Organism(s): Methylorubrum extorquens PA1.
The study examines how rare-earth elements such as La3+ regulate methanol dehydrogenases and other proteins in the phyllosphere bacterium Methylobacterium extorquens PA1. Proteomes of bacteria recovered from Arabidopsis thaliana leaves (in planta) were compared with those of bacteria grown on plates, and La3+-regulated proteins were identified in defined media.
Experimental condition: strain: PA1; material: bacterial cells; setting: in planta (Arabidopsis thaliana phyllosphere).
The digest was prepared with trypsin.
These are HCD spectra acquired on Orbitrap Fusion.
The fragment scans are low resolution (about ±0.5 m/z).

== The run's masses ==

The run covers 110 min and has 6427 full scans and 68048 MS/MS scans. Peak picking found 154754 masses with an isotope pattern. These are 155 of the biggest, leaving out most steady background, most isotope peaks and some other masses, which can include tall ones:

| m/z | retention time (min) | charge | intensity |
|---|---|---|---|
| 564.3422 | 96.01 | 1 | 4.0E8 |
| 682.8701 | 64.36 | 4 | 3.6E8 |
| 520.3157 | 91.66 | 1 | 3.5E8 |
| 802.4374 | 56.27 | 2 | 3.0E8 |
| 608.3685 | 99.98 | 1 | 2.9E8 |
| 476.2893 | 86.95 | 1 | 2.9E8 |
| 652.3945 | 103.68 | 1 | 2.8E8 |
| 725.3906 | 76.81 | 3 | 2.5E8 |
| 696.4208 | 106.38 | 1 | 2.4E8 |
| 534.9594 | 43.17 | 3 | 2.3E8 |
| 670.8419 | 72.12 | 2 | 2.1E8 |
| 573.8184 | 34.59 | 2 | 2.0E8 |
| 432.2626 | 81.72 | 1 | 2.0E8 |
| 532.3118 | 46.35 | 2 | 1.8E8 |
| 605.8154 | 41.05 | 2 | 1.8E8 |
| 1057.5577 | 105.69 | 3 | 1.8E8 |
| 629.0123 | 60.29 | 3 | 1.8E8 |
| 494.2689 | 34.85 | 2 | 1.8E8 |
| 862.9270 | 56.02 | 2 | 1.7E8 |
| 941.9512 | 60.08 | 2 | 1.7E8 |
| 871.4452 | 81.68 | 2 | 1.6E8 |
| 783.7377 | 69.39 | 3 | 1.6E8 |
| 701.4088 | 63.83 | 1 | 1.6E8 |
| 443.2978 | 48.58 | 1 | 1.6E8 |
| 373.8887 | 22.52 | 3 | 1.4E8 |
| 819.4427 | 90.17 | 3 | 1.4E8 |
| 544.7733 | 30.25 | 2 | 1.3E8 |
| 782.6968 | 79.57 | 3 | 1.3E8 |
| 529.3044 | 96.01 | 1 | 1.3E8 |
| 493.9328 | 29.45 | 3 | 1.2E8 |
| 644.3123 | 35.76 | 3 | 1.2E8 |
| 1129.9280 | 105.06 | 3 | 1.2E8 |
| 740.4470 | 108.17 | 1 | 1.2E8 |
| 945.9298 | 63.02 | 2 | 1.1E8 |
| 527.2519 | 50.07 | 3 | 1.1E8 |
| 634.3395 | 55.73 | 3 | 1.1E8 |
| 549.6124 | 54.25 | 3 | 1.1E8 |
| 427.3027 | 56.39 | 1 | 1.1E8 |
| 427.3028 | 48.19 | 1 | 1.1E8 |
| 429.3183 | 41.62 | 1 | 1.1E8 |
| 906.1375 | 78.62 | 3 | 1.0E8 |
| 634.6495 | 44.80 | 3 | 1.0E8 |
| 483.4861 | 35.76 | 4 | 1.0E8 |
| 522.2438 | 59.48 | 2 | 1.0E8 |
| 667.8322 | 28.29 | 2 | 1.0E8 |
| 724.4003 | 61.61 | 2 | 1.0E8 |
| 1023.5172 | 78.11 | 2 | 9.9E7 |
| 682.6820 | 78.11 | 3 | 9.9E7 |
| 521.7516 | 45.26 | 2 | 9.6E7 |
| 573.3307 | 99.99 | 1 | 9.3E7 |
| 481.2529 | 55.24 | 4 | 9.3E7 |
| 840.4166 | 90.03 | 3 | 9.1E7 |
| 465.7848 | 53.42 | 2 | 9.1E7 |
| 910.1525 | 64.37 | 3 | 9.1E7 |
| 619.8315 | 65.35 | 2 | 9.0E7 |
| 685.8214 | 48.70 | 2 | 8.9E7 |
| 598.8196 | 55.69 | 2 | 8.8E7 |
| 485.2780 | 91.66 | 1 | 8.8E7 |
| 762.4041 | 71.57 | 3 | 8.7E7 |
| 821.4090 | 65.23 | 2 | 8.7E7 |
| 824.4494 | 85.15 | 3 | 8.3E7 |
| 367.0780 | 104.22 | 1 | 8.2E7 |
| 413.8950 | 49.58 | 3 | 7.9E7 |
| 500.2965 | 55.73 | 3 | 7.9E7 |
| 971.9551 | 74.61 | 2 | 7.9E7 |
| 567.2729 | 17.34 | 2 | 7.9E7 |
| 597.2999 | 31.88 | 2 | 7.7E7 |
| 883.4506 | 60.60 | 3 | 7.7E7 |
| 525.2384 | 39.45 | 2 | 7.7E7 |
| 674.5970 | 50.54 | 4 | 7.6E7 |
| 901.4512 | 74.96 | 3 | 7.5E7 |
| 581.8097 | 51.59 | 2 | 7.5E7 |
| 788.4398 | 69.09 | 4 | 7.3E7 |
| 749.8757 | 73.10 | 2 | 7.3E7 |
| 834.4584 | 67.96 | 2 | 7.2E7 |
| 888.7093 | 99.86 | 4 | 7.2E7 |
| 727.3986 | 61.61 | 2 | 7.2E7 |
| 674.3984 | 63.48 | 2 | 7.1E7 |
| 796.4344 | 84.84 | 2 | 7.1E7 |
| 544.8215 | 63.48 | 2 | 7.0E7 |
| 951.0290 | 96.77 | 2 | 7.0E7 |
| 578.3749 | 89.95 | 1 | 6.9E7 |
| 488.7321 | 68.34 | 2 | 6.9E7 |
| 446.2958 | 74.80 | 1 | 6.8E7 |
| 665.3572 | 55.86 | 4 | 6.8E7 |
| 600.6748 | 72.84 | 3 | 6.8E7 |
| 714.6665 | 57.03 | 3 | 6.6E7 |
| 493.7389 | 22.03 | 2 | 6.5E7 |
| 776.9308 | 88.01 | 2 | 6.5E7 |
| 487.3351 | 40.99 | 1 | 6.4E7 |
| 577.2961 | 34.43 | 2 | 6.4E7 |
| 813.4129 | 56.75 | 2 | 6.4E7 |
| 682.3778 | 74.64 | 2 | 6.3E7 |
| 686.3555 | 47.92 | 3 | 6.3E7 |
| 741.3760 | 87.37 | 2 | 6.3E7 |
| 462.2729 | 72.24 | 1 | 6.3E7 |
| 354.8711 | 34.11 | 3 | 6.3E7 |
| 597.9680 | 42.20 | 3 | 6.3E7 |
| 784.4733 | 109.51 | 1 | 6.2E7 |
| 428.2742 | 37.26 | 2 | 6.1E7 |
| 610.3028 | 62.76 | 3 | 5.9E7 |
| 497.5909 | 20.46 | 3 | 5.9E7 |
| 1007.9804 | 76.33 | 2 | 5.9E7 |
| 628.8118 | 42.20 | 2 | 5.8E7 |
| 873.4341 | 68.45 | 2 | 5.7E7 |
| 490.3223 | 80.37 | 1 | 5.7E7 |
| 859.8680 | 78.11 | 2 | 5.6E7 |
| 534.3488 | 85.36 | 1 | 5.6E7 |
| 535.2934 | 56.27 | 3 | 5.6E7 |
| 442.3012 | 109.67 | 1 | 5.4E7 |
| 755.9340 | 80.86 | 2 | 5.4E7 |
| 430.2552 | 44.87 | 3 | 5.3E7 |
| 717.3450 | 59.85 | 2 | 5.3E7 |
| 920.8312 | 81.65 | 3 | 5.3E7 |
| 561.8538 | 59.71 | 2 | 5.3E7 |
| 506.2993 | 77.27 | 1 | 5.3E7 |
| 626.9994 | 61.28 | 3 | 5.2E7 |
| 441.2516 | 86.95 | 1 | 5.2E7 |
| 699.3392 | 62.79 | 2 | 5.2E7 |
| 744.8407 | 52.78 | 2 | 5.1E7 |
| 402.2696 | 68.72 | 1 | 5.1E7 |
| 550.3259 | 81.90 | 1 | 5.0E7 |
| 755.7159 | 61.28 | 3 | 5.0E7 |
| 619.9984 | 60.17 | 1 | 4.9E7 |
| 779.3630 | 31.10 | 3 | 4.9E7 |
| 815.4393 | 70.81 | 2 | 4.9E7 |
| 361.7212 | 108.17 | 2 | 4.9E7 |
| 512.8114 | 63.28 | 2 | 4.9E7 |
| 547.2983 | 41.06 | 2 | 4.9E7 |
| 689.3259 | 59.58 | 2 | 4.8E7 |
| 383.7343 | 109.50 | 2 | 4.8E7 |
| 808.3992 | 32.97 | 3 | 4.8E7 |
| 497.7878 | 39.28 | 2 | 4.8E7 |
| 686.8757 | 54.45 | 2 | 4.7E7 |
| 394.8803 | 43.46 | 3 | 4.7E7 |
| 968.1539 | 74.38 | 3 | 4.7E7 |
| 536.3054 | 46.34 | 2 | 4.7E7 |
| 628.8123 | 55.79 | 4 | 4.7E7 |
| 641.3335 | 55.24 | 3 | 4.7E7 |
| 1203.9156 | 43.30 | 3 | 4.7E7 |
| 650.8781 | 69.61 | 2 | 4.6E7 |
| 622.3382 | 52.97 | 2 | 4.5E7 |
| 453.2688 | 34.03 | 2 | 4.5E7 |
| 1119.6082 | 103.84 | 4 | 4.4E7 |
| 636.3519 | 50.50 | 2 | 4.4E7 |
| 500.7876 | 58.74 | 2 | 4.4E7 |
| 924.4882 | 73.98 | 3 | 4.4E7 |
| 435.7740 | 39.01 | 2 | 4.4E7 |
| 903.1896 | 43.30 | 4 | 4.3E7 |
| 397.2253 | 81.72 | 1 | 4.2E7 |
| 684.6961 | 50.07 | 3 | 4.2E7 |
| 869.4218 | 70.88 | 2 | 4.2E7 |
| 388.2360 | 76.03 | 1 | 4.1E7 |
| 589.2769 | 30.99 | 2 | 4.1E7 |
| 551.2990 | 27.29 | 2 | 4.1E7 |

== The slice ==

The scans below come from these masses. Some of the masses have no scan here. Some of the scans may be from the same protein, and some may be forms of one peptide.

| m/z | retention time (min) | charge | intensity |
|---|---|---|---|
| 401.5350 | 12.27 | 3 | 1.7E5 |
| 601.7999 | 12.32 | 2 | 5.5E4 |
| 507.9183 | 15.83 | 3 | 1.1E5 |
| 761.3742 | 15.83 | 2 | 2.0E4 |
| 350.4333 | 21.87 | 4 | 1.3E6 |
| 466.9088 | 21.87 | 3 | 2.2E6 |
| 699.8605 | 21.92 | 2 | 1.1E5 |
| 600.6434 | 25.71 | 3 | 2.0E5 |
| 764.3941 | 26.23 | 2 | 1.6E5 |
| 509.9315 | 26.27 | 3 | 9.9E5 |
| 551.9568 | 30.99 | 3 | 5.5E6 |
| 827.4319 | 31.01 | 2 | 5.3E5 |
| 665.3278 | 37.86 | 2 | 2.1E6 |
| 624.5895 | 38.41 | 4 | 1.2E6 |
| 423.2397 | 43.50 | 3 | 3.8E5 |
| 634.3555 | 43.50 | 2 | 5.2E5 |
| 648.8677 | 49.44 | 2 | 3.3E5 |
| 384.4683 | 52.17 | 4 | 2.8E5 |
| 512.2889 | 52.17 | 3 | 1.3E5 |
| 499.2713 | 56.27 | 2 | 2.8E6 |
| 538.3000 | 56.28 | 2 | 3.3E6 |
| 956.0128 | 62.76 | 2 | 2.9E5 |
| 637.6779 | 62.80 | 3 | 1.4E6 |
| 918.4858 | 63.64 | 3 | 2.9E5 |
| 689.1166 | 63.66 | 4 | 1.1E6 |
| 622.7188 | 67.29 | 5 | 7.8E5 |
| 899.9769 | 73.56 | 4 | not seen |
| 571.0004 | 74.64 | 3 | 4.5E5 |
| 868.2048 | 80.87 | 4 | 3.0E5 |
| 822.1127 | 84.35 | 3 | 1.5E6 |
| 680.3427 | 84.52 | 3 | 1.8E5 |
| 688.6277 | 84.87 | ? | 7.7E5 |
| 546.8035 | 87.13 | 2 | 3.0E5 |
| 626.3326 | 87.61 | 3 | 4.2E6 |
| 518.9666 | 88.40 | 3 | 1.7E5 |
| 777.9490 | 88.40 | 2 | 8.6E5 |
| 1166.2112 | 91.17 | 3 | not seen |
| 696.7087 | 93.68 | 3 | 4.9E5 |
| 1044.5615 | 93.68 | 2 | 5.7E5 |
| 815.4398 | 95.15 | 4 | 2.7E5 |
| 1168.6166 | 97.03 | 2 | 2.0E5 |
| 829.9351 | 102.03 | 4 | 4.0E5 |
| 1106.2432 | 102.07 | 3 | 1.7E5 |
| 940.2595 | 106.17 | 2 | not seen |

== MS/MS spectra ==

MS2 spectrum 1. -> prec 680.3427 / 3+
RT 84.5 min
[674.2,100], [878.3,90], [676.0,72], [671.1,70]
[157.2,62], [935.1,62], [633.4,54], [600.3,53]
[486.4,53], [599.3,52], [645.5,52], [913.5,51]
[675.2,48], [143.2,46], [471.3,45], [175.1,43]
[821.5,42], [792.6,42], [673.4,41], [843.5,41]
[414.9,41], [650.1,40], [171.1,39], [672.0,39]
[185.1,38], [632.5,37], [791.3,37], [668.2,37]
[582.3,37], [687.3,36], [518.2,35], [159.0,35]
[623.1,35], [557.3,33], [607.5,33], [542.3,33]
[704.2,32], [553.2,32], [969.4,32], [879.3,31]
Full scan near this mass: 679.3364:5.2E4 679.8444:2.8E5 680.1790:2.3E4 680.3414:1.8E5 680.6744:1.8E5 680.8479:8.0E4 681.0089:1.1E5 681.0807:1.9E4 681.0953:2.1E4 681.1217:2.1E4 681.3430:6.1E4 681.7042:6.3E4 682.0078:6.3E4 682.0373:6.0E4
Annotation: 878.3 y17^2, 935.1 y18^2, 633.4 y5, 143.2 a2, 175.1 y1, 792.6 y15^2, 171.1 b2, 791.3 y7, 582.3 y11^2, 518.2 y4, 704.2 y6 or b15^2
Best match: GLLDGLLGHGSDLSADEVDR, high, 90%
Source protein: Cytoplasmic protein (BK022_19320, A0A1S1NXG1, Methylorubrum extorquens)

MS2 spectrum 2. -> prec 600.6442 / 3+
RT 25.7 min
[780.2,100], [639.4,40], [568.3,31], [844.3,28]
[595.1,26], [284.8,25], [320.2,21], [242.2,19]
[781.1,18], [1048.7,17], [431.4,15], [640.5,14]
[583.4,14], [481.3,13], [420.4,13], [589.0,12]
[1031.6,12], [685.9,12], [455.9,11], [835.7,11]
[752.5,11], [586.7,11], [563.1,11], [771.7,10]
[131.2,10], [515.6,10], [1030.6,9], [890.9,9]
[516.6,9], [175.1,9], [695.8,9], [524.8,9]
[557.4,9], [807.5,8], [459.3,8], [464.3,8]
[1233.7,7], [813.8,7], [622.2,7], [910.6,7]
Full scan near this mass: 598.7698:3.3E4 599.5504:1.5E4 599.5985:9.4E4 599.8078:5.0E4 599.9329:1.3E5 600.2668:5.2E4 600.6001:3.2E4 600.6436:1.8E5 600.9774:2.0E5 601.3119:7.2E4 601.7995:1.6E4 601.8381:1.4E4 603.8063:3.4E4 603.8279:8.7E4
Annotation: 780.2 y13^2, 639.4 y5, 568.3 y4, 844.3 y14^2, 595.1 p-18^3, 284.8 y4^2, 320.2 y5^2, 242.2 b2, 1048.7 b9, 431.4 y3, 640.5 y5+i, 481.3 b8^2, 420.4 y7^2, 455.9 y8^2, 752.5 y6, 563.1 y14^3, 1030.6 b9-18, 175.1 y1, 524.8 b9^2, 813.8 b14^2, 622.2 y5-17, 910.6 y8
Best match: LQAERYEASIAHQQR, very high, 99%
Source protein: Uncharacterized protein (KEC54_03010, A0A2N9AYG2, Methylorubrum extorquens)

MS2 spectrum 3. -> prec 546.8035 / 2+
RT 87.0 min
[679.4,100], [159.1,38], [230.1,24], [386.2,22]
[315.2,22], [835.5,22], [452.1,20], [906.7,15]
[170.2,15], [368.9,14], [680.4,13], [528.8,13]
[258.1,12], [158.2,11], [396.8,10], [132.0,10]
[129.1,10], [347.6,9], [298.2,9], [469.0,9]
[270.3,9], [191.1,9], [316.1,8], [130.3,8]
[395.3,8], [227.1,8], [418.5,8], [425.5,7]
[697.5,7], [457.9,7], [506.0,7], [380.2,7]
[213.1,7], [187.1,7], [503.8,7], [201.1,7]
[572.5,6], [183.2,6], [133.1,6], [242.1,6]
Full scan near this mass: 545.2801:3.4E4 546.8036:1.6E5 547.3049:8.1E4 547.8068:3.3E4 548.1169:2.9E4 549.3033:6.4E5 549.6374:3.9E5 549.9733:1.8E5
Annotation: 679.4 y5, 230.1 a2, 386.2 a4, 315.2 b3, 835.5 y7, 906.7 y8, 680.4 y5+i, 258.1 b2, 158.2 y1-17, 270.3 y2-18, 418.5 y7^2
Best match: WAGVPFFLR, very high, 99%
Source protein: Glucose-6-phosphate 1-dehydrogenase (zwf, A0AAX3WJQ7, Methylorubrum extorquens)

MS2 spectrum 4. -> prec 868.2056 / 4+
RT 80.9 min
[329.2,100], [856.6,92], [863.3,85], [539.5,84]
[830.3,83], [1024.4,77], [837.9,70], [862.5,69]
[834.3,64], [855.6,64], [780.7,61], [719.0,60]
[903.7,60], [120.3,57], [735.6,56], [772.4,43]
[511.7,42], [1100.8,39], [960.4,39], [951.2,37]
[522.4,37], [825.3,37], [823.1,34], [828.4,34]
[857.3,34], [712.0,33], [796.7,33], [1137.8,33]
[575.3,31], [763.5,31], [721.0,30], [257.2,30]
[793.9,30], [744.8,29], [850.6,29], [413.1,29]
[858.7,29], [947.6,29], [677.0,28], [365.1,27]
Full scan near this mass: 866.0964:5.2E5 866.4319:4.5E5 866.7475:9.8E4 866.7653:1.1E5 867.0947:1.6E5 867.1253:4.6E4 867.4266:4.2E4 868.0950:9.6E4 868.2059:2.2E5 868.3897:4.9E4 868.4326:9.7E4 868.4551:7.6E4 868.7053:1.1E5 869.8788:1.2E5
Annotation: 329.2 y3, 539.5 y5, 830.3 b17^2, 1024.4 b20^2, 780.7 b16^2, 903.7 b18^2, 120.3 imm. F, 960.4 b19^2, 712.0 y14^2, 1137.8 y11, 721.0 b21^3, 677.0 b20-18^3
Best match: FLHSTGQAYKGGPASGVFLQITADPSADLPIPGR picked at isotope +1, moderate, 80%; else FLHSTGQ[+0.9840]AYKGGPASGVFLQITADPSADLPIPGR, very low, 5%
The 1 Da shift has two readings: isotope or deamidation.
Source protein: Transaldolase (tal, A0A2N9AJL0, Methylorubrum extorquens)

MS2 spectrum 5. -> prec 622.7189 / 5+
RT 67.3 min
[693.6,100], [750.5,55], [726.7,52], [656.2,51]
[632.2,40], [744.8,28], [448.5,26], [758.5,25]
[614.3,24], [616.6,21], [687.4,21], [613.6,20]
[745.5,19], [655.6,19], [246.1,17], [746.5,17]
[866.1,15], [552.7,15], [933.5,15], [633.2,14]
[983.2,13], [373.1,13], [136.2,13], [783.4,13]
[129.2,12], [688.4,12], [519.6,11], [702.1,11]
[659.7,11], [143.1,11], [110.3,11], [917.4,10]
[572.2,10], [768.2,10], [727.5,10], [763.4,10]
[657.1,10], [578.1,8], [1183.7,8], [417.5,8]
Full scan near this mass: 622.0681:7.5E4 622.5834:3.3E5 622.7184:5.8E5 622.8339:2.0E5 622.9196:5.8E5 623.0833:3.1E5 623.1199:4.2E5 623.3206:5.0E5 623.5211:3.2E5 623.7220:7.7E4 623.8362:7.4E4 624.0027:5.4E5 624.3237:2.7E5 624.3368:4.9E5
Annotation: 693.6 y18^3 or b18^3, 750.5 y20^3, 726.7 y19^3, 632.2 y16^3, 448.5 y8^2, 758.5 y7, 687.4 y6, 745.5 b6-18, 246.1 y2, 866.1 y15^2, 933.5 b8, 983.2 y17^2, 136.2 imm. Y, 783.4 y21^3, 688.4 y6+i, 763.4 b6, 578.1 y15^3
Best match: VKPC[+57.0215]DYVAVLAYVERNEAHHAALQEAR, very high, 99%
Source protein: Transaldolase (tal, A0A2N9AJL0, Methylorubrum extorquens)

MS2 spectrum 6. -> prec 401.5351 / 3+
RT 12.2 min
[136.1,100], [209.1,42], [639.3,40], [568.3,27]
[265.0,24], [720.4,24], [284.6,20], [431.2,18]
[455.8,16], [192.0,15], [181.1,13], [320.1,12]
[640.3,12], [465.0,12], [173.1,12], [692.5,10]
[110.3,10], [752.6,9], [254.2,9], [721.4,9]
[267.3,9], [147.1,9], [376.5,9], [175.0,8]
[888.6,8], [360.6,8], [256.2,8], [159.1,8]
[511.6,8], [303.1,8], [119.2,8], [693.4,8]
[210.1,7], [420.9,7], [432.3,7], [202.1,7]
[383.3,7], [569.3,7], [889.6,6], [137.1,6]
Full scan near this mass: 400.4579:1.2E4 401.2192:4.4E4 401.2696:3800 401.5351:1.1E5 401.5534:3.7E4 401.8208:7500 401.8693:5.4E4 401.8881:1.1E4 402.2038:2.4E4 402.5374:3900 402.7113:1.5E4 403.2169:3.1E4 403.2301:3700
Relative to scan 2, this peptide measures about 597.33 Da lighter. Shared peaks include scan 2's y1, y3, y4, y4^2, y5, y5^2 and y8^2.
Annotation: 136.1 imm. Y, 639.3 y5, 568.3 y4, 265.0 a2, 284.6 y4^2, 431.2 y3, 455.8 y8^2, 320.1 y5^2, 640.3 y5+i, 147.1 b2^2, 175.0 y1, 303.1 y2, 432.3 y3+i, 569.3 y4+i
Best match: YEASIAHQQR, very high, 99%
Source protein: Uncharacterized protein (KEC54_03010, A0A2N9AYG2, Methylorubrum extorquens)

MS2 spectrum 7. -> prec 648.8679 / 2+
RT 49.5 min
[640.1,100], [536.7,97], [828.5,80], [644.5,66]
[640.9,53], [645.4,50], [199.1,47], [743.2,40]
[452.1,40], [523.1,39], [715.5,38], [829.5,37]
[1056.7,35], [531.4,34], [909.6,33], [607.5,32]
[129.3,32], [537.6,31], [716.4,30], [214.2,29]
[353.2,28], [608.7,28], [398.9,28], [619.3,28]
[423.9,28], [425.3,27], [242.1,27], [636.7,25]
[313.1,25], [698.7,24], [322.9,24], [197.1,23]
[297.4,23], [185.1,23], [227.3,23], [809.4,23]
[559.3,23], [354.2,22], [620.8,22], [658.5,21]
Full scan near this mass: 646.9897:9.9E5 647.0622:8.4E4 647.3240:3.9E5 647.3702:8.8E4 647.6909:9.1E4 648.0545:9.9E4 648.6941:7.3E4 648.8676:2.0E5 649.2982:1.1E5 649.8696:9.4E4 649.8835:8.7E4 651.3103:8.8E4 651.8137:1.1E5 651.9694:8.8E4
Annotation: 640.1 p-18^2, 828.5 y8, 644.5 y6, 715.5 y7, 829.5 y8+i, 214.2 a2, 353.2 b4-17, 242.1 b2, 313.1 b3, 322.9 y6^2
Best match: QLAGVLAPGESVR, high, 90%
Source protein: Cytoplasmic protein (BK022_19320, A0A1S1NXG1, Methylorubrum extorquens)

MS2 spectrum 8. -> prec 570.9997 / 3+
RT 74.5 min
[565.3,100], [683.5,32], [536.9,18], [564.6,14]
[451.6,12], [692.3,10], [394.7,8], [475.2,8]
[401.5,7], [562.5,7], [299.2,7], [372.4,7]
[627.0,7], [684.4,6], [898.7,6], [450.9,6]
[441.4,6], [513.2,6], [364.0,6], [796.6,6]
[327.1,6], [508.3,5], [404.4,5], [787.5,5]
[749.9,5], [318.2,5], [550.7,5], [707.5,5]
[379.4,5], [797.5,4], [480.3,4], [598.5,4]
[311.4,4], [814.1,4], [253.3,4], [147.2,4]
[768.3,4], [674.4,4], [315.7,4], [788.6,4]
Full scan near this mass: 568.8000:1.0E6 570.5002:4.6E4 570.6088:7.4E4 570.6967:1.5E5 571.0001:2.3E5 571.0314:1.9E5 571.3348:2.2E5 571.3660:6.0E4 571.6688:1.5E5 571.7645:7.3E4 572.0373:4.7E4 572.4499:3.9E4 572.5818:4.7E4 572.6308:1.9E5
Annotation: 565.3 p-18^3, 683.5 b7, 475.2 y5, 562.5 b11^2, 684.4 b7+i, 513.2 b5, 796.6 b8, 404.4 y4, 787.5 y8, 147.2 y1
Best match: RGADILGIQQAIAGSLK, very high, 99%
Source protein: Cytoplasmic protein (BK022_19320, A0A1S1NXG1, Methylorubrum extorquens)

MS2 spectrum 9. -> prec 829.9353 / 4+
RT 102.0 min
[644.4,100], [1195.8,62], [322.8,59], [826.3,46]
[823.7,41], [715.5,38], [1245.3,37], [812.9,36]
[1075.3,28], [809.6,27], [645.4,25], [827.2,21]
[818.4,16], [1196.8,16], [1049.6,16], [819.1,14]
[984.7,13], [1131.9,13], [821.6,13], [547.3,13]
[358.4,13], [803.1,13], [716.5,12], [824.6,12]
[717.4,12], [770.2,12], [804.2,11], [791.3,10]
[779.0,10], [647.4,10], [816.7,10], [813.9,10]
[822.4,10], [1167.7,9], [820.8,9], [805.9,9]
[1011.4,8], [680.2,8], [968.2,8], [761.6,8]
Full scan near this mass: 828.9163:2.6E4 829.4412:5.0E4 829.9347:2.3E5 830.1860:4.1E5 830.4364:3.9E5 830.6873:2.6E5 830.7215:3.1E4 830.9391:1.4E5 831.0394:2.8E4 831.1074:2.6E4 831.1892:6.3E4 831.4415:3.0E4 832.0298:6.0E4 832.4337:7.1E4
Against scan 7, the neutral mass is about 2019.99 Da heavier. The peaks in common include that scan's y6, y6^2 and y7.
Annotation: 644.4 y6, 1195.8 b24^2, 322.8 y6^2, 826.3 b17^2, 715.5 y7, 1245.3 b25^2, 1075.3 b21^2, 645.4 y6+i, 1049.6 y31^3, 984.7 y10, 1131.9 b22^2, 547.3 y5, 358.4 y7^2, 716.5 y7+i, 1011.4 b20^2, 968.2 y29-17^3, 761.6 b16^2
Best match: GLLDGLLGHGSDLSADEVDRQLAGVLAPGESVR, high, 90%
Source protein: Cytoplasmic protein (BK022_19320, A0A1S1NXG1, Methylorubrum extorquens)

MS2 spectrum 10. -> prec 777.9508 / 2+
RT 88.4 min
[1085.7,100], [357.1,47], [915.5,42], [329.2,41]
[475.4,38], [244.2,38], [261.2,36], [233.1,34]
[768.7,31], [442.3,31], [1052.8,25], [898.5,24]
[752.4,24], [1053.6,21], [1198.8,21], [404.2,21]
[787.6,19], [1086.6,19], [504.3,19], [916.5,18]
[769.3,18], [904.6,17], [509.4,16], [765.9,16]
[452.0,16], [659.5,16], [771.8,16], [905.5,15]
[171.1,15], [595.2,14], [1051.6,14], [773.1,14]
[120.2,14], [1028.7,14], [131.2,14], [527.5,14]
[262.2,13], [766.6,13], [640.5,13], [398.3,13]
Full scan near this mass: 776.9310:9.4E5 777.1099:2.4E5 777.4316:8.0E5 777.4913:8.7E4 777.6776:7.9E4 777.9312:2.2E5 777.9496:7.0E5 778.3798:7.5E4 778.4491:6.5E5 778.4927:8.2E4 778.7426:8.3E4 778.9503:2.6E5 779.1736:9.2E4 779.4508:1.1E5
Relative to scan 8, the neutral mass is about 156.09 Da lighter. The peaks in common include that scan's y4, y5 and y8. Shifted by that mass: that scan's b5 to 357.1 (b4 here), b7 to 527.5 (b6 here), b8 to 640.5 (b7 here).
Annotation: 1085.7 y11, 357.1 b4, 915.5 y9, 329.2 a4 or y3-18, 475.4 y5, 244.2 b3, 442.3 a5, 898.5 y9-17, 1198.8 y12, 404.2 y4, 787.6 y8, 1086.6 y11+i, 916.5 y9+i, 769.3 p-18^2, 509.4 b6-18, 659.5 y7, 1028.7 y10, 527.5 b6, 640.5 b7
Best match: GADILGIQQAIAGSLK, high, 90%
Source protein: Cytoplasmic protein (BK022_19320, A0A1S1NXG1, Methylorubrum extorquens)

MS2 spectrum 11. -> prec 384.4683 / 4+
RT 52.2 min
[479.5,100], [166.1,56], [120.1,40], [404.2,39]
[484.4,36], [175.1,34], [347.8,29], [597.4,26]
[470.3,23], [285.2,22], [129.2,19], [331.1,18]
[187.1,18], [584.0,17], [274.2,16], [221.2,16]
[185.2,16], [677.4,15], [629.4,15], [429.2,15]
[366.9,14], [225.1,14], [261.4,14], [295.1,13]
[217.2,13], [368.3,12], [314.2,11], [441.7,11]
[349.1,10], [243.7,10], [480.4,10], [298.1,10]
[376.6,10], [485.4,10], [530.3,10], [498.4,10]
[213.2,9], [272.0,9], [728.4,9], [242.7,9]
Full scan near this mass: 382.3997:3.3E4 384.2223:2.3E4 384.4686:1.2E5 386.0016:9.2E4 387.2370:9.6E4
Annotation: 479.5 y11^3, 166.1 y2^2, 120.1 imm. F, 404.2 y6^2, 484.4 b4, 175.1 y1, 347.8 y5^2, 597.4 b5, 331.1 y2, 584.0 y9^2, 274.2 y4^2, 185.2 a2 or b3^2, 677.4 y5-17, 429.2 y3-17, 441.7 y10^3, 485.4 b4+i, 530.3 y4-17, 213.2 b2, 728.4 b6, 242.7 b4^2
Best match: VIRDLMIFTDRR, very high, 99%
Source protein: Cytoplasmic protein (BK022_19320, A0A1S1NXG1, Methylorubrum extorquens)

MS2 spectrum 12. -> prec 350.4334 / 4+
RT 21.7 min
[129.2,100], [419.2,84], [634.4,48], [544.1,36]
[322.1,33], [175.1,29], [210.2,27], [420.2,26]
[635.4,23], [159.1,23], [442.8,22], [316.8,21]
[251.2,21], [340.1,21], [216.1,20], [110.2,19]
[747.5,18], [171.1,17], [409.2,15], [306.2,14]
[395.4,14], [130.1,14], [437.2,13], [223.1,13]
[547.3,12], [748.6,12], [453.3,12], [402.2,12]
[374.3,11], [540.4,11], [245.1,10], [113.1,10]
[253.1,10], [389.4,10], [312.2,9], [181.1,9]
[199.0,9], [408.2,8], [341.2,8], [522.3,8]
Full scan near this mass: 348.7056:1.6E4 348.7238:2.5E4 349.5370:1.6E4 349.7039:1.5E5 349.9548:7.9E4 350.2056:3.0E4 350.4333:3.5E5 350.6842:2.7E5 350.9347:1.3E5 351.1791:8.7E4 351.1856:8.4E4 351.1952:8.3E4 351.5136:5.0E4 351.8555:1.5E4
Annotation: 419.2 y3, 634.4 y5, 544.1 y9^2, 322.1 y2, 175.1 y1, 210.2 y3^2, 420.2 y3+i, 635.4 y5+i, 442.8 y7^2, 216.1 b2, 747.5 y6, 547.3 y4, 402.2 y3-17, 374.3 y6^2 or b7-18^2, 199.0 b2-17
Best match: TNPSDHLSKPFR, very high, 99%
Source protein: Serine/threonine protein kinase (KEC54_22785, A0AAX3WCG6, Methylorubrum extorquens)

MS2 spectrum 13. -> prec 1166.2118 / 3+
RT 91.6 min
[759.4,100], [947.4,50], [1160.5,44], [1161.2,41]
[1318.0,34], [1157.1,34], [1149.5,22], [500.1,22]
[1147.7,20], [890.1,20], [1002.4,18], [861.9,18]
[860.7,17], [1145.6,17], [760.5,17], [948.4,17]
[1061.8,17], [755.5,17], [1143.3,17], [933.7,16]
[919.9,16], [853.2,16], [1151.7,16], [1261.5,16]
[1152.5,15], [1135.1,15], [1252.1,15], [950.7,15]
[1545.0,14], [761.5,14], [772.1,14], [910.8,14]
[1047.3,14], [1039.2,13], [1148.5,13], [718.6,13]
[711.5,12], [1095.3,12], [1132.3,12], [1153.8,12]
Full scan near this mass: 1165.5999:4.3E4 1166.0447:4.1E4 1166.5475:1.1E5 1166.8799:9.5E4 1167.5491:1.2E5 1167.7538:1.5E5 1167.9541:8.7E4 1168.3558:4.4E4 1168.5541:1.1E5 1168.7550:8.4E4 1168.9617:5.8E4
Annotation: 759.4 y7, 947.4 y9, 1160.5 p-18^3, 1145.6 b22-18^2, 760.5 y7+i, 948.4 y9+i, 910.8 b17^2
Best match: ETSAAQFTGEIDHFSQAVTEGTEISTPGEMGLR, low, 60%
Source protein: Putative oxidoreductase (Tat pathway signal) (TK0001_0772, A0A2N9AJ30, Methylorubrum extorquens), if the peptide is right

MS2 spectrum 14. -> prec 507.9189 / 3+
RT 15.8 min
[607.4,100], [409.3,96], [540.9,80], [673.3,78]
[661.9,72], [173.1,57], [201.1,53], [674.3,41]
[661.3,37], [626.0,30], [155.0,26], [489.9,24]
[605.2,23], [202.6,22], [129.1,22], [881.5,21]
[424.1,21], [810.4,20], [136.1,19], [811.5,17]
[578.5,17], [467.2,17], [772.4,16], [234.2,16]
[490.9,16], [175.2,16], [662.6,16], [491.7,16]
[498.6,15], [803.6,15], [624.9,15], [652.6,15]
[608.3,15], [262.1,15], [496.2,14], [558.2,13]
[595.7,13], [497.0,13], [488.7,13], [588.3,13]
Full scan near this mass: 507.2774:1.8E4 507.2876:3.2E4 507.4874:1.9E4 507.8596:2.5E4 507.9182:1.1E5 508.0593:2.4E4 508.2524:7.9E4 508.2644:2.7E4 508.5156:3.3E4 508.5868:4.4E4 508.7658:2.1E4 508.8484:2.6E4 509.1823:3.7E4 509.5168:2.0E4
Annotation: 540.9 y10^2, 673.3 y6, 173.1 a2, 201.1 b2, 661.3 y13^2, 626.0 y12^2, 881.5 y8, 810.4 y7, 175.2 y1, 262.1 y2, 558.2 y5-18
Best match: AEAGLAQAHPGQESR, very high, 99%
Source protein: Glucose-6-phosphate 1-dehydrogenase (zwf, A0AAX3WJQ7, Methylorubrum extorquens)

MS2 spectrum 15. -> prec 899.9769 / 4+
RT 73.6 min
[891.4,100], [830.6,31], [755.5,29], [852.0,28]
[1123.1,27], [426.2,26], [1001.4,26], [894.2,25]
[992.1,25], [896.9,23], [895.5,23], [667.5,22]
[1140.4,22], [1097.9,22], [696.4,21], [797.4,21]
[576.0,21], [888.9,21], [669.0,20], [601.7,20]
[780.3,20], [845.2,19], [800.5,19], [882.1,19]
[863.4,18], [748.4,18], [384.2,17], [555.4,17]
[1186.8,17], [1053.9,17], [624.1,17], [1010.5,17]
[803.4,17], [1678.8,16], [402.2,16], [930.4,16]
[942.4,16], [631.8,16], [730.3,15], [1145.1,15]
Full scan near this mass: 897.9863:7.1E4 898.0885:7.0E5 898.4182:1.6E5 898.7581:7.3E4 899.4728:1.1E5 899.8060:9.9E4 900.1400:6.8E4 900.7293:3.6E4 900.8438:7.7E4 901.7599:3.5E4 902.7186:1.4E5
Annotation: 896.9 y17^2, 895.5 y8, 667.5 y6, 576.0 y11^2, 669.0 y13^2, 780.3 y7 or b16^2, 803.4 y24^3, 1678.8 y16
Best match: FLHSTGQAYKGGPASGVFLQITADPSADLPIPGRK, high, 90%
Source protein: Transaldolase (tal, A0A2N9AJL0, Methylorubrum extorquens)

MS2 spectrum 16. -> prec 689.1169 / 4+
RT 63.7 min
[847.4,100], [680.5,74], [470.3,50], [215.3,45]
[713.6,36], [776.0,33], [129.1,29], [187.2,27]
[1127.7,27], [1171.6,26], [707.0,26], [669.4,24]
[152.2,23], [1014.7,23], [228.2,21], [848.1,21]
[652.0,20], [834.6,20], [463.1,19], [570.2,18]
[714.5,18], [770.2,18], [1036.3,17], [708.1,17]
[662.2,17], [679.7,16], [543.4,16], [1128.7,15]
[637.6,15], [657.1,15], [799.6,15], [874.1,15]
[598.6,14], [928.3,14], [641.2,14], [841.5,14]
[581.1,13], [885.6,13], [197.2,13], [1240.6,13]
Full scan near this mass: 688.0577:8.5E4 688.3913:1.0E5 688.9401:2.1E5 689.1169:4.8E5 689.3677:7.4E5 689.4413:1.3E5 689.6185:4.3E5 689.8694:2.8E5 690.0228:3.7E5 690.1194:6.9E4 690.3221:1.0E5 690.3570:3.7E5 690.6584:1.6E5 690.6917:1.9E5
Annotation: 847.4 y23^3, 470.3 y4, 215.3 b2, 713.6 y19^3, 187.2 a2 or y3^2, 1127.7 y10, 669.4 y6, 1014.7 y9, 834.6 y15^2, 770.2 y14^2, 1128.7 y10+i, 598.6 y5, 885.6 y8, 197.2 b2-18, 1240.6 y11 or b23^2
Best match: LTSQADARQDEAVKILESEAQPVVR, very high, 99%
Source protein: Transaldolase (tal, A0A2N9AJL0, Methylorubrum extorquens)

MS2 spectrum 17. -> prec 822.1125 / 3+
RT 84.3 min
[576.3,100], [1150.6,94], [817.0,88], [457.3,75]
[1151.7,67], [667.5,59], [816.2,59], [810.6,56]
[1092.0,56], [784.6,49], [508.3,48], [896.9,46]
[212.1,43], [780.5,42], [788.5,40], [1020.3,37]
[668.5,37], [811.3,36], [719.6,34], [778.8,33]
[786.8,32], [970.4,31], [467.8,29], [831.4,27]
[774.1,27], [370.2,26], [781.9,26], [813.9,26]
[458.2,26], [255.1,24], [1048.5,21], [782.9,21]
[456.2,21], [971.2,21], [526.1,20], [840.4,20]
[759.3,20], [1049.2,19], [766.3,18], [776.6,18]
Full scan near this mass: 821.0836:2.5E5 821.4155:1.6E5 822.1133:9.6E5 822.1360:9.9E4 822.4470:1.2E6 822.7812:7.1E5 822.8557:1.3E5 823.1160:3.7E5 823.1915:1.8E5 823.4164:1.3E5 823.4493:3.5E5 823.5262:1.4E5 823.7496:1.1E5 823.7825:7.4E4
Annotation: 1150.6 y11, 457.3 y4, 1151.7 y11+i, 667.5 y6, 816.2 p-18^3, 1092.0 y21^2, 508.3 b7-18, 896.9 y17^2, 212.1 b3, 780.5 y7, 719.6 y14^2, 970.4 y18^2, 370.2 b5, 458.2 y4+i, 255.1 a4, 1048.5 y20^2, 840.4 y16^2
Best match: GGPASGVFLQITADPSADLPIPGRK, very high, 99%
Source protein: Transaldolase (tal, A0A2N9AJL0, Methylorubrum extorquens)

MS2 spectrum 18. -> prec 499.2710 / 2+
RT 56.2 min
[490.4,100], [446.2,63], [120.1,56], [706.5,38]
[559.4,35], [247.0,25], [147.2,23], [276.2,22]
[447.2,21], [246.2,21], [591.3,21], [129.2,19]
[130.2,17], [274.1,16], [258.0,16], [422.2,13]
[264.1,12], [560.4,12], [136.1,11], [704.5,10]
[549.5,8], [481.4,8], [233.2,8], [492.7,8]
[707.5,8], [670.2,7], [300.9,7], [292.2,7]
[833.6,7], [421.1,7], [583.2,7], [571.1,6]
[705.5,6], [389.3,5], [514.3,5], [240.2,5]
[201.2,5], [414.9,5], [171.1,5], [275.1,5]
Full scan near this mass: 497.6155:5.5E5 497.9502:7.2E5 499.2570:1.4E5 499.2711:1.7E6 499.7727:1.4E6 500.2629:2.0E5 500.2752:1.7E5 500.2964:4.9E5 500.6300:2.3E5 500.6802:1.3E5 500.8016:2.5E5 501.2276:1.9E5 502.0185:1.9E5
Annotation: none
Best match: not identified

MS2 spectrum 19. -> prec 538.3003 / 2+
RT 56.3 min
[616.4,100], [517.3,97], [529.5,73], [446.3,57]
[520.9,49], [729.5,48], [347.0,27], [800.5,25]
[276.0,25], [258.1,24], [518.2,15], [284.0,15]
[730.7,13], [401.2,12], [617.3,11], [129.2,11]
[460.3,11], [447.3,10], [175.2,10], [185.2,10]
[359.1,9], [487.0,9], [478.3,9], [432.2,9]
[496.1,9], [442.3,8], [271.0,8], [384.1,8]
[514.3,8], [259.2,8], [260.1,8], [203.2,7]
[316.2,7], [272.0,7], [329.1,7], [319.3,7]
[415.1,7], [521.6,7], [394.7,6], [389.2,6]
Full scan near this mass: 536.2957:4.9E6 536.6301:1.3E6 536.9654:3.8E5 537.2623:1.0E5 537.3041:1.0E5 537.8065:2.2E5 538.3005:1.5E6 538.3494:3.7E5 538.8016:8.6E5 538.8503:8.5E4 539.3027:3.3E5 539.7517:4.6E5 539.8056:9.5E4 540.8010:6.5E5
Annotation: 616.4 y6, 517.3 y5, 529.5 p-18^2, 446.3 y4, 729.5 y7, 347.0 b4, 800.5 y8 or b9, 276.0 b3 or y2, 258.1 b3-18 or y2-18, 518.2 y5+i, 730.7 y7+i, 617.3 y6+i, 460.3 b5, 447.3 y4+i, 175.2 y1, 432.2 a5, 442.3 b5-18, 329.1 b4-18, 319.3 a4, 389.2 y3
Best match: GSMALVAGLTR, very high, 99%
Source protein: Uncharacterized protein (KEC54_03010, A0A2N9AYG2, Methylorubrum extorquens)

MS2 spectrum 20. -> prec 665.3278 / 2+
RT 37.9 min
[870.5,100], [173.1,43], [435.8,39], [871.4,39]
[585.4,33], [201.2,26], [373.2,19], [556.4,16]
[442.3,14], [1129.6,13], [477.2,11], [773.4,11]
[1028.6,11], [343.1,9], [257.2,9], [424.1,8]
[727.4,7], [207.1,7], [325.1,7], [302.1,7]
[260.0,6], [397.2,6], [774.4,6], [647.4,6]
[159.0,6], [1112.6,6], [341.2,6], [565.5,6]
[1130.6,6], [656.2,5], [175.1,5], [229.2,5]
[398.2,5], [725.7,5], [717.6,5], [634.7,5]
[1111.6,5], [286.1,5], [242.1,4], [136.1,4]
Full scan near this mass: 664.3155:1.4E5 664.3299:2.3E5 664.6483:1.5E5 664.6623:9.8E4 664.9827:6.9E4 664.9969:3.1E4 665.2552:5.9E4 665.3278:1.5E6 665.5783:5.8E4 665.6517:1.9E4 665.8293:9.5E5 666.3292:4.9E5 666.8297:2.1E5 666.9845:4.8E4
Annotation: 870.5 y7, 173.1 a2, 435.8 y7^2, 871.4 y7+i, 201.2 b2, 373.2 b4, 556.4 y10-18^2, 442.3 b5-18, 1129.6 y10, 773.4 y6, 1028.6 y9, 302.1 b3, 774.4 y6+i, 159.0 imm. W, 1112.6 y10-17, 565.5 y10^2, 1130.6 y10+i, 175.1 y1, 1111.6 y10-18, 286.1 y2-18
Best match: SLTASPPEGWER, very high, 98%
Source protein: Phosphohydrolase (BK022_05870, A0A1S1P9X5, Methylorubrum extorquens)

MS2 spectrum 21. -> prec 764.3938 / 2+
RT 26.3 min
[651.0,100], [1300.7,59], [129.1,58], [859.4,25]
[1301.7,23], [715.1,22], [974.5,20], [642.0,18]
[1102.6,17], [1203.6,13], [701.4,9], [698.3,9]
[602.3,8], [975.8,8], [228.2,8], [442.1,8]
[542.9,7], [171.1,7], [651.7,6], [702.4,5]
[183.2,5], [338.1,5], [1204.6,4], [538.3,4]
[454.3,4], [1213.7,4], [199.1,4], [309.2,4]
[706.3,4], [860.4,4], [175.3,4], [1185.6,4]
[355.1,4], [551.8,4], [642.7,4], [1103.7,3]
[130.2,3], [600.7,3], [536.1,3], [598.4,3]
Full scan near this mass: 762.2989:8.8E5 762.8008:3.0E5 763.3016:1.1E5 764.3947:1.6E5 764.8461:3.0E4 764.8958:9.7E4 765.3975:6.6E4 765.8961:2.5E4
Annotation: 651.0 y11^2, 1300.7 y11, 859.4 y7, 1301.7 y11+i, 715.1 y12^2, 974.5 y8, 642.0 y11-18^2, 1102.6 y9, 1203.6 y10, 701.4 y5, 698.3 a7, 602.3 y10^2, 228.2 b2, 542.9 y9-18^2, 702.4 y5+i, 338.1 y2, 1204.6 y10+i, 538.3 y4, 860.4 y7+i, 175.3 y1, 1185.6 y10-18, 551.8 y9^2, 1103.7 y9+i
Best match: VKPTQDGTYTVYR, very high, 99%
Source protein: Uncharacterized protein (KEC54_03010, A0A2N9AYG2, Methylorubrum extorquens)

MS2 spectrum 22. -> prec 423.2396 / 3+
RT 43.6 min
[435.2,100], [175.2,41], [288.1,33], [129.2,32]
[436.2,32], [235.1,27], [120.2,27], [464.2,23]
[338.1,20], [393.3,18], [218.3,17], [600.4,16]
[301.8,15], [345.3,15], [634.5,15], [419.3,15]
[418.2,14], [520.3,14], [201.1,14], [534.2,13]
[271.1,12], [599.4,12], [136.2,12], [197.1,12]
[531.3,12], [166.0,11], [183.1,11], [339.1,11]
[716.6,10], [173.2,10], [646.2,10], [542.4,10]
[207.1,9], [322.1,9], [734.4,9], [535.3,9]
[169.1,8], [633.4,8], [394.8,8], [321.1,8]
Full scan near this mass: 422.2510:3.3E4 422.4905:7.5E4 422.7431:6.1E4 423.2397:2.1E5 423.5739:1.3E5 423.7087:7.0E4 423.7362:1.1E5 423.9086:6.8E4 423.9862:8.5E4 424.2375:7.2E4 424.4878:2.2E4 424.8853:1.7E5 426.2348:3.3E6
Annotation: 435.2 y3, 175.2 y1, 436.2 y3+i, 338.1 y2, 218.3 y3^2, 418.2 y3-17, 520.3 b4, 534.2 y4, 136.2 imm. Y, 734.4 b6, 633.4 b5, 321.1 y2-17
Best match: KVEYLTVPYR, very high, 99%
Source protein: Cytoplasmic protein (BK022_19320, A0A1S1NXG1, Methylorubrum extorquens)

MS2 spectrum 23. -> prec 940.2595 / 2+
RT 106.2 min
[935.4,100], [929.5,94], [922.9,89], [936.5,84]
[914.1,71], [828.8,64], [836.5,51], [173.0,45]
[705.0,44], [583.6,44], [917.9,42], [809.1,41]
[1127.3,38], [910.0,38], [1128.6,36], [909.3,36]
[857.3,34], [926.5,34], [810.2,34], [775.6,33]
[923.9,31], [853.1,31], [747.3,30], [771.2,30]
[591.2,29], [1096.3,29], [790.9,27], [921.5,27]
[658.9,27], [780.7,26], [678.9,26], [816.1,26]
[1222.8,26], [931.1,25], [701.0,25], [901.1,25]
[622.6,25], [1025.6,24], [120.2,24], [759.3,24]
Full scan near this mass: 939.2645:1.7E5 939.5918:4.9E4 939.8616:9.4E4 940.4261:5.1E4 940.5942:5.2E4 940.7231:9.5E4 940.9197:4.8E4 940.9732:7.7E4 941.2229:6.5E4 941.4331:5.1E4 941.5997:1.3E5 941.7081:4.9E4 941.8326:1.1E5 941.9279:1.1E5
Annotation: none
Best match: no reliable match

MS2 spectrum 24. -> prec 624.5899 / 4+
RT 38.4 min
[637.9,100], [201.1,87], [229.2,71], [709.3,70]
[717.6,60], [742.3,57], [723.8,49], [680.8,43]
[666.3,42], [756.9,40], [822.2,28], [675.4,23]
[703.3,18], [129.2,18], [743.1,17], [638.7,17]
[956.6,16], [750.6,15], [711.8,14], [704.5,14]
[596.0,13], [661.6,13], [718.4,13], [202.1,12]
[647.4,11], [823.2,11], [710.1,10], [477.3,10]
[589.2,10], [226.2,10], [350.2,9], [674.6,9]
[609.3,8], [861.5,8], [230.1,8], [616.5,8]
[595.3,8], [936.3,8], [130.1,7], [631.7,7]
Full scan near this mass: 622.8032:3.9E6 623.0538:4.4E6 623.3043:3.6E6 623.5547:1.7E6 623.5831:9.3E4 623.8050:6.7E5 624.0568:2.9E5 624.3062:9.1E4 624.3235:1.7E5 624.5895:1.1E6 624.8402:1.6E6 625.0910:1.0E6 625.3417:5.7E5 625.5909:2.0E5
Annotation: 201.1 b2, 229.2 y5^2, 742.3 b24^3, 680.8 b21^3, 822.2 y16^2, 956.6 y19^2
Best match: LSGVAGVTAPRLDLERSATGSGGAPR, moderate, 65%
Source protein: Diguanylate phosphodiesterase (BK022_16825, A0A1S1P3I5, Methylorubrum extorquens), if the peptide is right

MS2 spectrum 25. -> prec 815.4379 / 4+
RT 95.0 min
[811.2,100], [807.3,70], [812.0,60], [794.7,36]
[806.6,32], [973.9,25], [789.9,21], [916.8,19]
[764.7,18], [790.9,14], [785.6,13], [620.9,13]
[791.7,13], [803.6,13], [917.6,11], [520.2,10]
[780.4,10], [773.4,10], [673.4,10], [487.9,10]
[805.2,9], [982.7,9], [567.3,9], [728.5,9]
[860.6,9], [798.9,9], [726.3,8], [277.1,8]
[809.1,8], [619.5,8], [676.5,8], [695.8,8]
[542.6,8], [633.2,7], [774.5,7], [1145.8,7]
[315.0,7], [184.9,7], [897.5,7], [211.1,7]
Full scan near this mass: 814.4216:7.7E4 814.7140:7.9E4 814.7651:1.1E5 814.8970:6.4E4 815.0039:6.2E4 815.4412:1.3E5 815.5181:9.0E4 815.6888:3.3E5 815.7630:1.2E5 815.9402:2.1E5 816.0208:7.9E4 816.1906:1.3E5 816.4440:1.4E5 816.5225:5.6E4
Annotation: 811.2 p-18^4, 794.7 y14^2 or y22-18^3, 973.9 y17^2, 916.8 y16^2, 803.6 b8, 728.5 y6-18, 860.6 b9, 277.1 b2, 633.2 b6
Best match: FEIATAVAGAVLGINPFDQPDVEASKIETKK, high, 90%
Source protein: Transaldolase (tal, A0A2N9AJL0, Methylorubrum extorquens)

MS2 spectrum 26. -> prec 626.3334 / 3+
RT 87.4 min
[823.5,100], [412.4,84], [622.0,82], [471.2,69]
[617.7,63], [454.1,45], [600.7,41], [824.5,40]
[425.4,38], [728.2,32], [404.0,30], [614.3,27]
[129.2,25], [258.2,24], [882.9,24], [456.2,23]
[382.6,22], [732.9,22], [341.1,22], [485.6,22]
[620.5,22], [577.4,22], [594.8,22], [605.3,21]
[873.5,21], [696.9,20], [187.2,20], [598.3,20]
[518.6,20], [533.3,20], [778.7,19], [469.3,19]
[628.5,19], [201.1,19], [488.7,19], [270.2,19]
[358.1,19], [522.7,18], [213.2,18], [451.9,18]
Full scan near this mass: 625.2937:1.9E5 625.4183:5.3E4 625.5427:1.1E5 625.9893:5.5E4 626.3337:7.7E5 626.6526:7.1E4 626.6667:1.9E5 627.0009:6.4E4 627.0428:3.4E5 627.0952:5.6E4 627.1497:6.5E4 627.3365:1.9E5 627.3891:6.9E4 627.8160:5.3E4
Annotation: 823.5 y6, 412.4 y6^2, 471.2 b8^2, 824.5 y6+i, 882.9 y14^2, 620.5 p-18^3, 598.3 y4, 778.7 b13^2, 469.3 y3, 201.1 a2
Best match: IDLDKVEQLPQEFFR, very high, 99%
Source protein: Transaldolase (tal, A0A2N9AJL0, Methylorubrum extorquens)

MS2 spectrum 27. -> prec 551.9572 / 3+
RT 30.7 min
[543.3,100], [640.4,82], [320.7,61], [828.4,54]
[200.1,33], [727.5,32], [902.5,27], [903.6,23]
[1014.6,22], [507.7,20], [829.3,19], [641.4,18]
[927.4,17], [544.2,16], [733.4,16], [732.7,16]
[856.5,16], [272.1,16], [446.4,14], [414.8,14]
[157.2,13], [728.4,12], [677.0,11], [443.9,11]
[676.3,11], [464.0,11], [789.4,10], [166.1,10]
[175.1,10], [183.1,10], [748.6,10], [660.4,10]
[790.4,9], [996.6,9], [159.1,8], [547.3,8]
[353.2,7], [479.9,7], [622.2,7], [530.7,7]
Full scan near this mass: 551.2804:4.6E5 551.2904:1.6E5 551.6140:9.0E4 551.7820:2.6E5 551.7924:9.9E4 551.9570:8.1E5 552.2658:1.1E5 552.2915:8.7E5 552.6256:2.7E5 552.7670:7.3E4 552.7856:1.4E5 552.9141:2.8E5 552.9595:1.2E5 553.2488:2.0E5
Annotation: 543.3 y5, 640.4 y6, 320.7 y6^2, 828.4 b8, 727.5 y7, 1014.6 b10, 507.7 b10^2, 829.3 b8+i, 641.4 y6+i, 927.4 b9, 544.2 y5+i, 272.1 y5^2, 446.4 y4, 414.8 b8^2, 157.2 y1-18, 728.4 y7+i, 175.1 y1, 748.6 y14^2, 159.1 b2, 547.3 b11-18^2, 622.2 y6-18
Best match: SAERPTGEVSPPSAIR, very high, 99%
Source protein: Serine/threonine protein kinase (KEC54_22785, A0AAX3WCG6, Methylorubrum extorquens)

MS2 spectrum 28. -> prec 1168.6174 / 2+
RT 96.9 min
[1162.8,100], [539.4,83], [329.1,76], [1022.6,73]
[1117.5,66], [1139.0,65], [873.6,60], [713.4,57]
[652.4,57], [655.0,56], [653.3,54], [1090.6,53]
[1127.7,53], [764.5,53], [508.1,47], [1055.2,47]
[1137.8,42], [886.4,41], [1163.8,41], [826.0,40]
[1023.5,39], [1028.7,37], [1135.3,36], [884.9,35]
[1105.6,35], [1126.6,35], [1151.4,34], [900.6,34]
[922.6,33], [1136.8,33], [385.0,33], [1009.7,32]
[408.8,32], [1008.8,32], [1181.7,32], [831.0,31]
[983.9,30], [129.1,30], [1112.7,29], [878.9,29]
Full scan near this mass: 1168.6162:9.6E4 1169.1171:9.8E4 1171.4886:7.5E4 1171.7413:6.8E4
Relative to scan 17, this peptide measures about 128.10 Da lighter. Moved by the same mass: scan 17's y4 to 329.1 (y3 here), y6 to 539.4 (y5 here), y7 to 652.4 (y6 here), y11 to 1022.6 (y10 here).
Annotation: 539.4 y5, 329.1 y3, 1022.6 y10, 652.4 y6, 1137.8 y11, 1023.5 y10+i
Best match: GGPASGVFLQITADPSADLPIPGR, high, 90%
Source protein: Transaldolase (tal, A0A2N9AJL0, Methylorubrum extorquens)

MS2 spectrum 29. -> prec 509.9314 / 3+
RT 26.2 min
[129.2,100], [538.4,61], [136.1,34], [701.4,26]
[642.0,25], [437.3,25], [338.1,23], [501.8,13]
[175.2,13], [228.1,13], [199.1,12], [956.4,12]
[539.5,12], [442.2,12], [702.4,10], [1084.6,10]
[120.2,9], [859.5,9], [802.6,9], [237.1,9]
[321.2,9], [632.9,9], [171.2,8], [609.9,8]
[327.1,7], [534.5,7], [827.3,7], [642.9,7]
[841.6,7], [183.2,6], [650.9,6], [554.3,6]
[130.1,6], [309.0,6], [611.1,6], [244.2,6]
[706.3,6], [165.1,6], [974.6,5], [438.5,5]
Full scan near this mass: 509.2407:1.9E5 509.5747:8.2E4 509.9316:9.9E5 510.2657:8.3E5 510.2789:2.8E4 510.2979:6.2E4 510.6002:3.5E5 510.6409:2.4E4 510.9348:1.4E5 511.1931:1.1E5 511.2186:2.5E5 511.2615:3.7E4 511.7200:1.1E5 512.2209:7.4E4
The same neutral mass as scan 21, at another charge and at about the same time. The peaks in common include scan 21's b2, y1, y2, y4, y5, y7, y8 and y11^2.
Annotation: 538.4 y4, 136.1 imm. Y, 701.4 y5, 642.0 y11-18^2, 437.3 y3, 338.1 y2, 175.2 y1, 228.1 b2, 956.4 y8-18, 539.5 y4+i, 702.4 y5+i, 1084.6 y9-18, 859.5 y7, 802.6 y6, 321.2 y2-17, 827.3 b8, 841.6 y7-18, 650.9 y11^2, 554.3 b5, 974.6 y8
Best match: VKPTQDGTYTVYR, very high, 99%
Source protein: Uncharacterized protein (KEC54_03010, A0A2N9AYG2, Methylorubrum extorquens)

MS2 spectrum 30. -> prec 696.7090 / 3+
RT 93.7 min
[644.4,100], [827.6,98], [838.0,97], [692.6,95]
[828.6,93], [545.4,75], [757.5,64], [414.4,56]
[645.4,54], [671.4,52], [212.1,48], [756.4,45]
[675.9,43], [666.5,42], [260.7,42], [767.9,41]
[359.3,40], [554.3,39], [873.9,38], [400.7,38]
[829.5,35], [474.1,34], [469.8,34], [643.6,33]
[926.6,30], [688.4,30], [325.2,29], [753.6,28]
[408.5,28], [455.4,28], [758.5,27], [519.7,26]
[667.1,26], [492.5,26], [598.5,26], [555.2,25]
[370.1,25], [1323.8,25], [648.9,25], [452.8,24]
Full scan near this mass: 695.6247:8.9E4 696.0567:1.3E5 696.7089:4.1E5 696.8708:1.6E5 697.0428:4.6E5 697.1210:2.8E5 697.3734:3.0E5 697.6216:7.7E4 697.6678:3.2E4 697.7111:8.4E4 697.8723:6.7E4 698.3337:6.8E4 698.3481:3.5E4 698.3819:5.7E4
Annotation: 644.4 y6, 828.6 y8, 545.4 y5, 757.5 y7, 645.4 y6+i, 671.4 y13^2, 666.5 b14^2, 767.9 y15^2, 359.3 y3, 554.3 b6, 829.5 y8+i, 474.1 y4, 758.5 y7+i, 370.1 b4, 1323.8 y13-17
Best match: TGPNPSPPPSSIQALVADALR, high, 90%
Source protein: Phage holin family protein (BK022_06140, A0A1S1P319, Methylorubrum extorquens)

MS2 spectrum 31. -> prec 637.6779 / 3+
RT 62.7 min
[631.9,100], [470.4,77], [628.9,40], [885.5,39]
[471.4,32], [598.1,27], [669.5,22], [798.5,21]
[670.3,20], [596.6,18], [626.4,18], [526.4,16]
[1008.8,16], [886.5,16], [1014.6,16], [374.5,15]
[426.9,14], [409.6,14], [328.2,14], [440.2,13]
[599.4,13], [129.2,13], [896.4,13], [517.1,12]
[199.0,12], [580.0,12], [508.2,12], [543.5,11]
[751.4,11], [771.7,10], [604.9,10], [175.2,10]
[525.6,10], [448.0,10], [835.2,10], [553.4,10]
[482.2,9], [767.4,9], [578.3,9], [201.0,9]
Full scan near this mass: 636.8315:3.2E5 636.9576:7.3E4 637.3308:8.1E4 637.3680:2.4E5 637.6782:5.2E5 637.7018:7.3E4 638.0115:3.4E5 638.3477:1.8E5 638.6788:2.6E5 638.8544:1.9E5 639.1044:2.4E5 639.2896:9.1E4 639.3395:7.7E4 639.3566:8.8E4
Relative to scan 16, this peptide measures about 842.43 Da lighter. The peaks in common include that scan's y4, y6, y8 and y9.
Annotation: 631.9 p-18^3, 470.4 y4, 885.5 y8, 471.4 y4+i, 669.5 y6, 798.5 y7, 526.4 b5-17, 886.5 y8+i, 1014.6 y9, 175.2 y1, 767.4 b7-17
Best match: QDEAVKILESEAQPVVR, very high, 99%
Source protein: Transaldolase (tal, A0A2N9AJL0, Methylorubrum extorquens)

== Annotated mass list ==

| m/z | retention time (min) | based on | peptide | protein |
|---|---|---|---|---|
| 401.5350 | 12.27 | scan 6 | YEASIAHQQR | Uncharacterized protein (A0A2N9AYG2) |
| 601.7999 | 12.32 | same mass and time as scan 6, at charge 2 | YEASIAHQQR | Uncharacterized protein (A0A2N9AYG2) |
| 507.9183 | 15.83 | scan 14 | AEAGLAQAHPGQESR | zwf |
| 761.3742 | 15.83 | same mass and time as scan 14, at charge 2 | AEAGLAQAHPGQESR | zwf |
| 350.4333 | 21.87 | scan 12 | TNPSDHLSKPFR | Serine/threonine protein kinase (A0AAX3WCG6) |
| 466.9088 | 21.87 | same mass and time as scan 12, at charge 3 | TNPSDHLSKPFR | Serine/threonine protein kinase (A0AAX3WCG6) |
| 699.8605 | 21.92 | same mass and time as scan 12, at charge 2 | TNPSDHLSKPFR | Serine/threonine protein kinase (A0AAX3WCG6) |
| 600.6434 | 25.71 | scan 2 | LQAERYEASIAHQQR | Uncharacterized protein (A0A2N9AYG2) |
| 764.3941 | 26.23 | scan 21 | VKPTQDGTYTVYR | Uncharacterized protein (A0A2N9AYG2) |
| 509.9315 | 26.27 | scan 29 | VKPTQDGTYTVYR | Uncharacterized protein (A0A2N9AYG2) |
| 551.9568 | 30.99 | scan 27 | SAERPTGEVSPPSAIR | Serine/threonine protein kinase (A0AAX3WCG6) |
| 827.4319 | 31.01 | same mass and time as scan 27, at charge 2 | SAERPTGEVSPPSAIR | Serine/threonine protein kinase (A0AAX3WCG6) |
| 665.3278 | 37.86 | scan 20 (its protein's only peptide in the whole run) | SLTASPPEGWER | Phosphohydrolase (A0A1S1P9X5) (rests on one peptide) |
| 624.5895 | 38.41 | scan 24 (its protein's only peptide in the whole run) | LSGVAGVTAPRLDLERSATGSGGAPR (uncertain) | Diguanylate phosphodiesterase (A0A1S1P3I5), if the peptide is right (rests on one peptide) |
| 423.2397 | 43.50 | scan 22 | KVEYLTVPYR | Cytoplasmic protein (A0A1S1NXG1) |
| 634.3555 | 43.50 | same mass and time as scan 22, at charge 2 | KVEYLTVPYR | Cytoplasmic protein (A0A1S1NXG1) |
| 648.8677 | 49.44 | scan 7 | QLAGVLAPGESVR | Cytoplasmic protein (A0A1S1NXG1) |
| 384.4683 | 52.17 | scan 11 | VIRDLMIFTDRR | Cytoplasmic protein (A0A1S1NXG1) |
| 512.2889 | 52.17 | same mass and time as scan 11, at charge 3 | VIRDLMIFTDRR | Cytoplasmic protein (A0A1S1NXG1) |
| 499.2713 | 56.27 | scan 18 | not assigned | - |
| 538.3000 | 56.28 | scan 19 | GSMALVAGLTR | Uncharacterized protein (A0A2N9AYG2) |
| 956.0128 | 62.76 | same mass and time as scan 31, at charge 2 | QDEAVKILESEAQPVVR | tal |
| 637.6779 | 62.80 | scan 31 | QDEAVKILESEAQPVVR | tal |
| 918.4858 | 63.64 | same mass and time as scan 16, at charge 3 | LTSQADARQDEAVKILESEAQPVVR | tal |
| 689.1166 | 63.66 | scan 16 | LTSQADARQDEAVKILESEAQPVVR | tal |
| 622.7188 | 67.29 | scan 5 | VKPC[+57.0215]DYVAVLAYVERNEAHHAALQEAR | tal |
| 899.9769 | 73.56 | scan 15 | FLHSTGQAYKGGPASGVFLQITADPSADLPIPGRK | tal |
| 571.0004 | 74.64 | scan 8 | RGADILGIQQAIAGSLK | Cytoplasmic protein (A0A1S1NXG1) |
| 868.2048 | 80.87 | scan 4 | FLHSTGQAYKGGPASGVFLQITADPSADLPIPGR picked at isotope +1 (uncertain) | tal |
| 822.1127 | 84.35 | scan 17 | GGPASGVFLQITADPSADLPIPGRK | tal |
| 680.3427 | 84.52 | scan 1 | GLLDGLLGHGSDLSADEVDR | Cytoplasmic protein (A0A1S1NXG1) |
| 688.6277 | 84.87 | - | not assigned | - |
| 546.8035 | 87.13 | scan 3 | WAGVPFFLR | zwf |
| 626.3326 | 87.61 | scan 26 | IDLDKVEQLPQEFFR | tal |
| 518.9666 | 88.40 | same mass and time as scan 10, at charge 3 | GADILGIQQAIAGSLK | Cytoplasmic protein (A0A1S1NXG1) |
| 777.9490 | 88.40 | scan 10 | GADILGIQQAIAGSLK | Cytoplasmic protein (A0A1S1NXG1) |
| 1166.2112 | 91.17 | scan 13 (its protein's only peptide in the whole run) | ETSAAQFTGEIDHFSQAVTEGTEISTPGEMGLR (uncertain) | Putative oxidoreductase (Tat pathway signal) (A0A2N9AJ30), if the peptide is right (rests on one peptide) |
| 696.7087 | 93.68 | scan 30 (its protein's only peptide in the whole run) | TGPNPSPPPSSIQALVADALR | Phage holin family protein (A0A1S1P319) (rests on one peptide) |
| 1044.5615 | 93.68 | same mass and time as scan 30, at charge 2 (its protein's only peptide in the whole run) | TGPNPSPPPSSIQALVADALR | Phage holin family protein (A0A1S1P319) (rests on one peptide) |
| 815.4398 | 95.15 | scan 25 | FEIATAVAGAVLGINPFDQPDVEASKIETKK | tal |
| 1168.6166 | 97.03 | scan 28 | GGPASGVFLQITADPSADLPIPGR | tal |
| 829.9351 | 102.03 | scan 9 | GLLDGLLGHGSDLSADEVDRQLAGVLAPGESVR | Cytoplasmic protein (A0A1S1NXG1) |
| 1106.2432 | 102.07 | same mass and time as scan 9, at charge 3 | GLLDGLLGHGSDLSADEVDRQLAGVLAPGESVR | Cytoplasmic protein (A0A1S1NXG1) |
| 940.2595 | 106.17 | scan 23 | not assigned | - |

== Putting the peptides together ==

- Scans 1, 7, 8, 9, 10, 11 and 22: 7 peptides of Cytoplasmic protein (BK022_19320, A0A1S1NXG1, Methylorubrum extorquens). These scans cover residues 2-34, 39-50, 63-72 and 108-124 of its 124 residues.
- Scans 2, 6, 19, 21 and 29: 4 peptides of Uncharacterized protein (KEC54_03010, A0A2N9AYG2, Methylorubrum extorquens). These scans cover residues 7-45 of its 53 residues.
- Scans 3 and 14: 2 peptides of Glucose-6-phosphate 1-dehydrogenase (zwf, A0AAX3WJQ7, Methylorubrum extorquens). These scans cover residues 117-131 and 332-340 of its 500 residues.
- Scans 4, 5, 15, 16, 17, 25, 26, 28 and 31: 9 peptides of Transaldolase (tal, A0A2N9AJL0, Methylorubrum extorquens). These scans cover residues 688-758, 810-836 and 855-889 of its 941 residues.
- Scans 12 and 27: 2 peptides of Serine/threonine protein kinase (KEC54_22785, A0AAX3WCG6, Methylorubrum extorquens). These scans cover residues 55-70 and 87-98 of its 103 residues.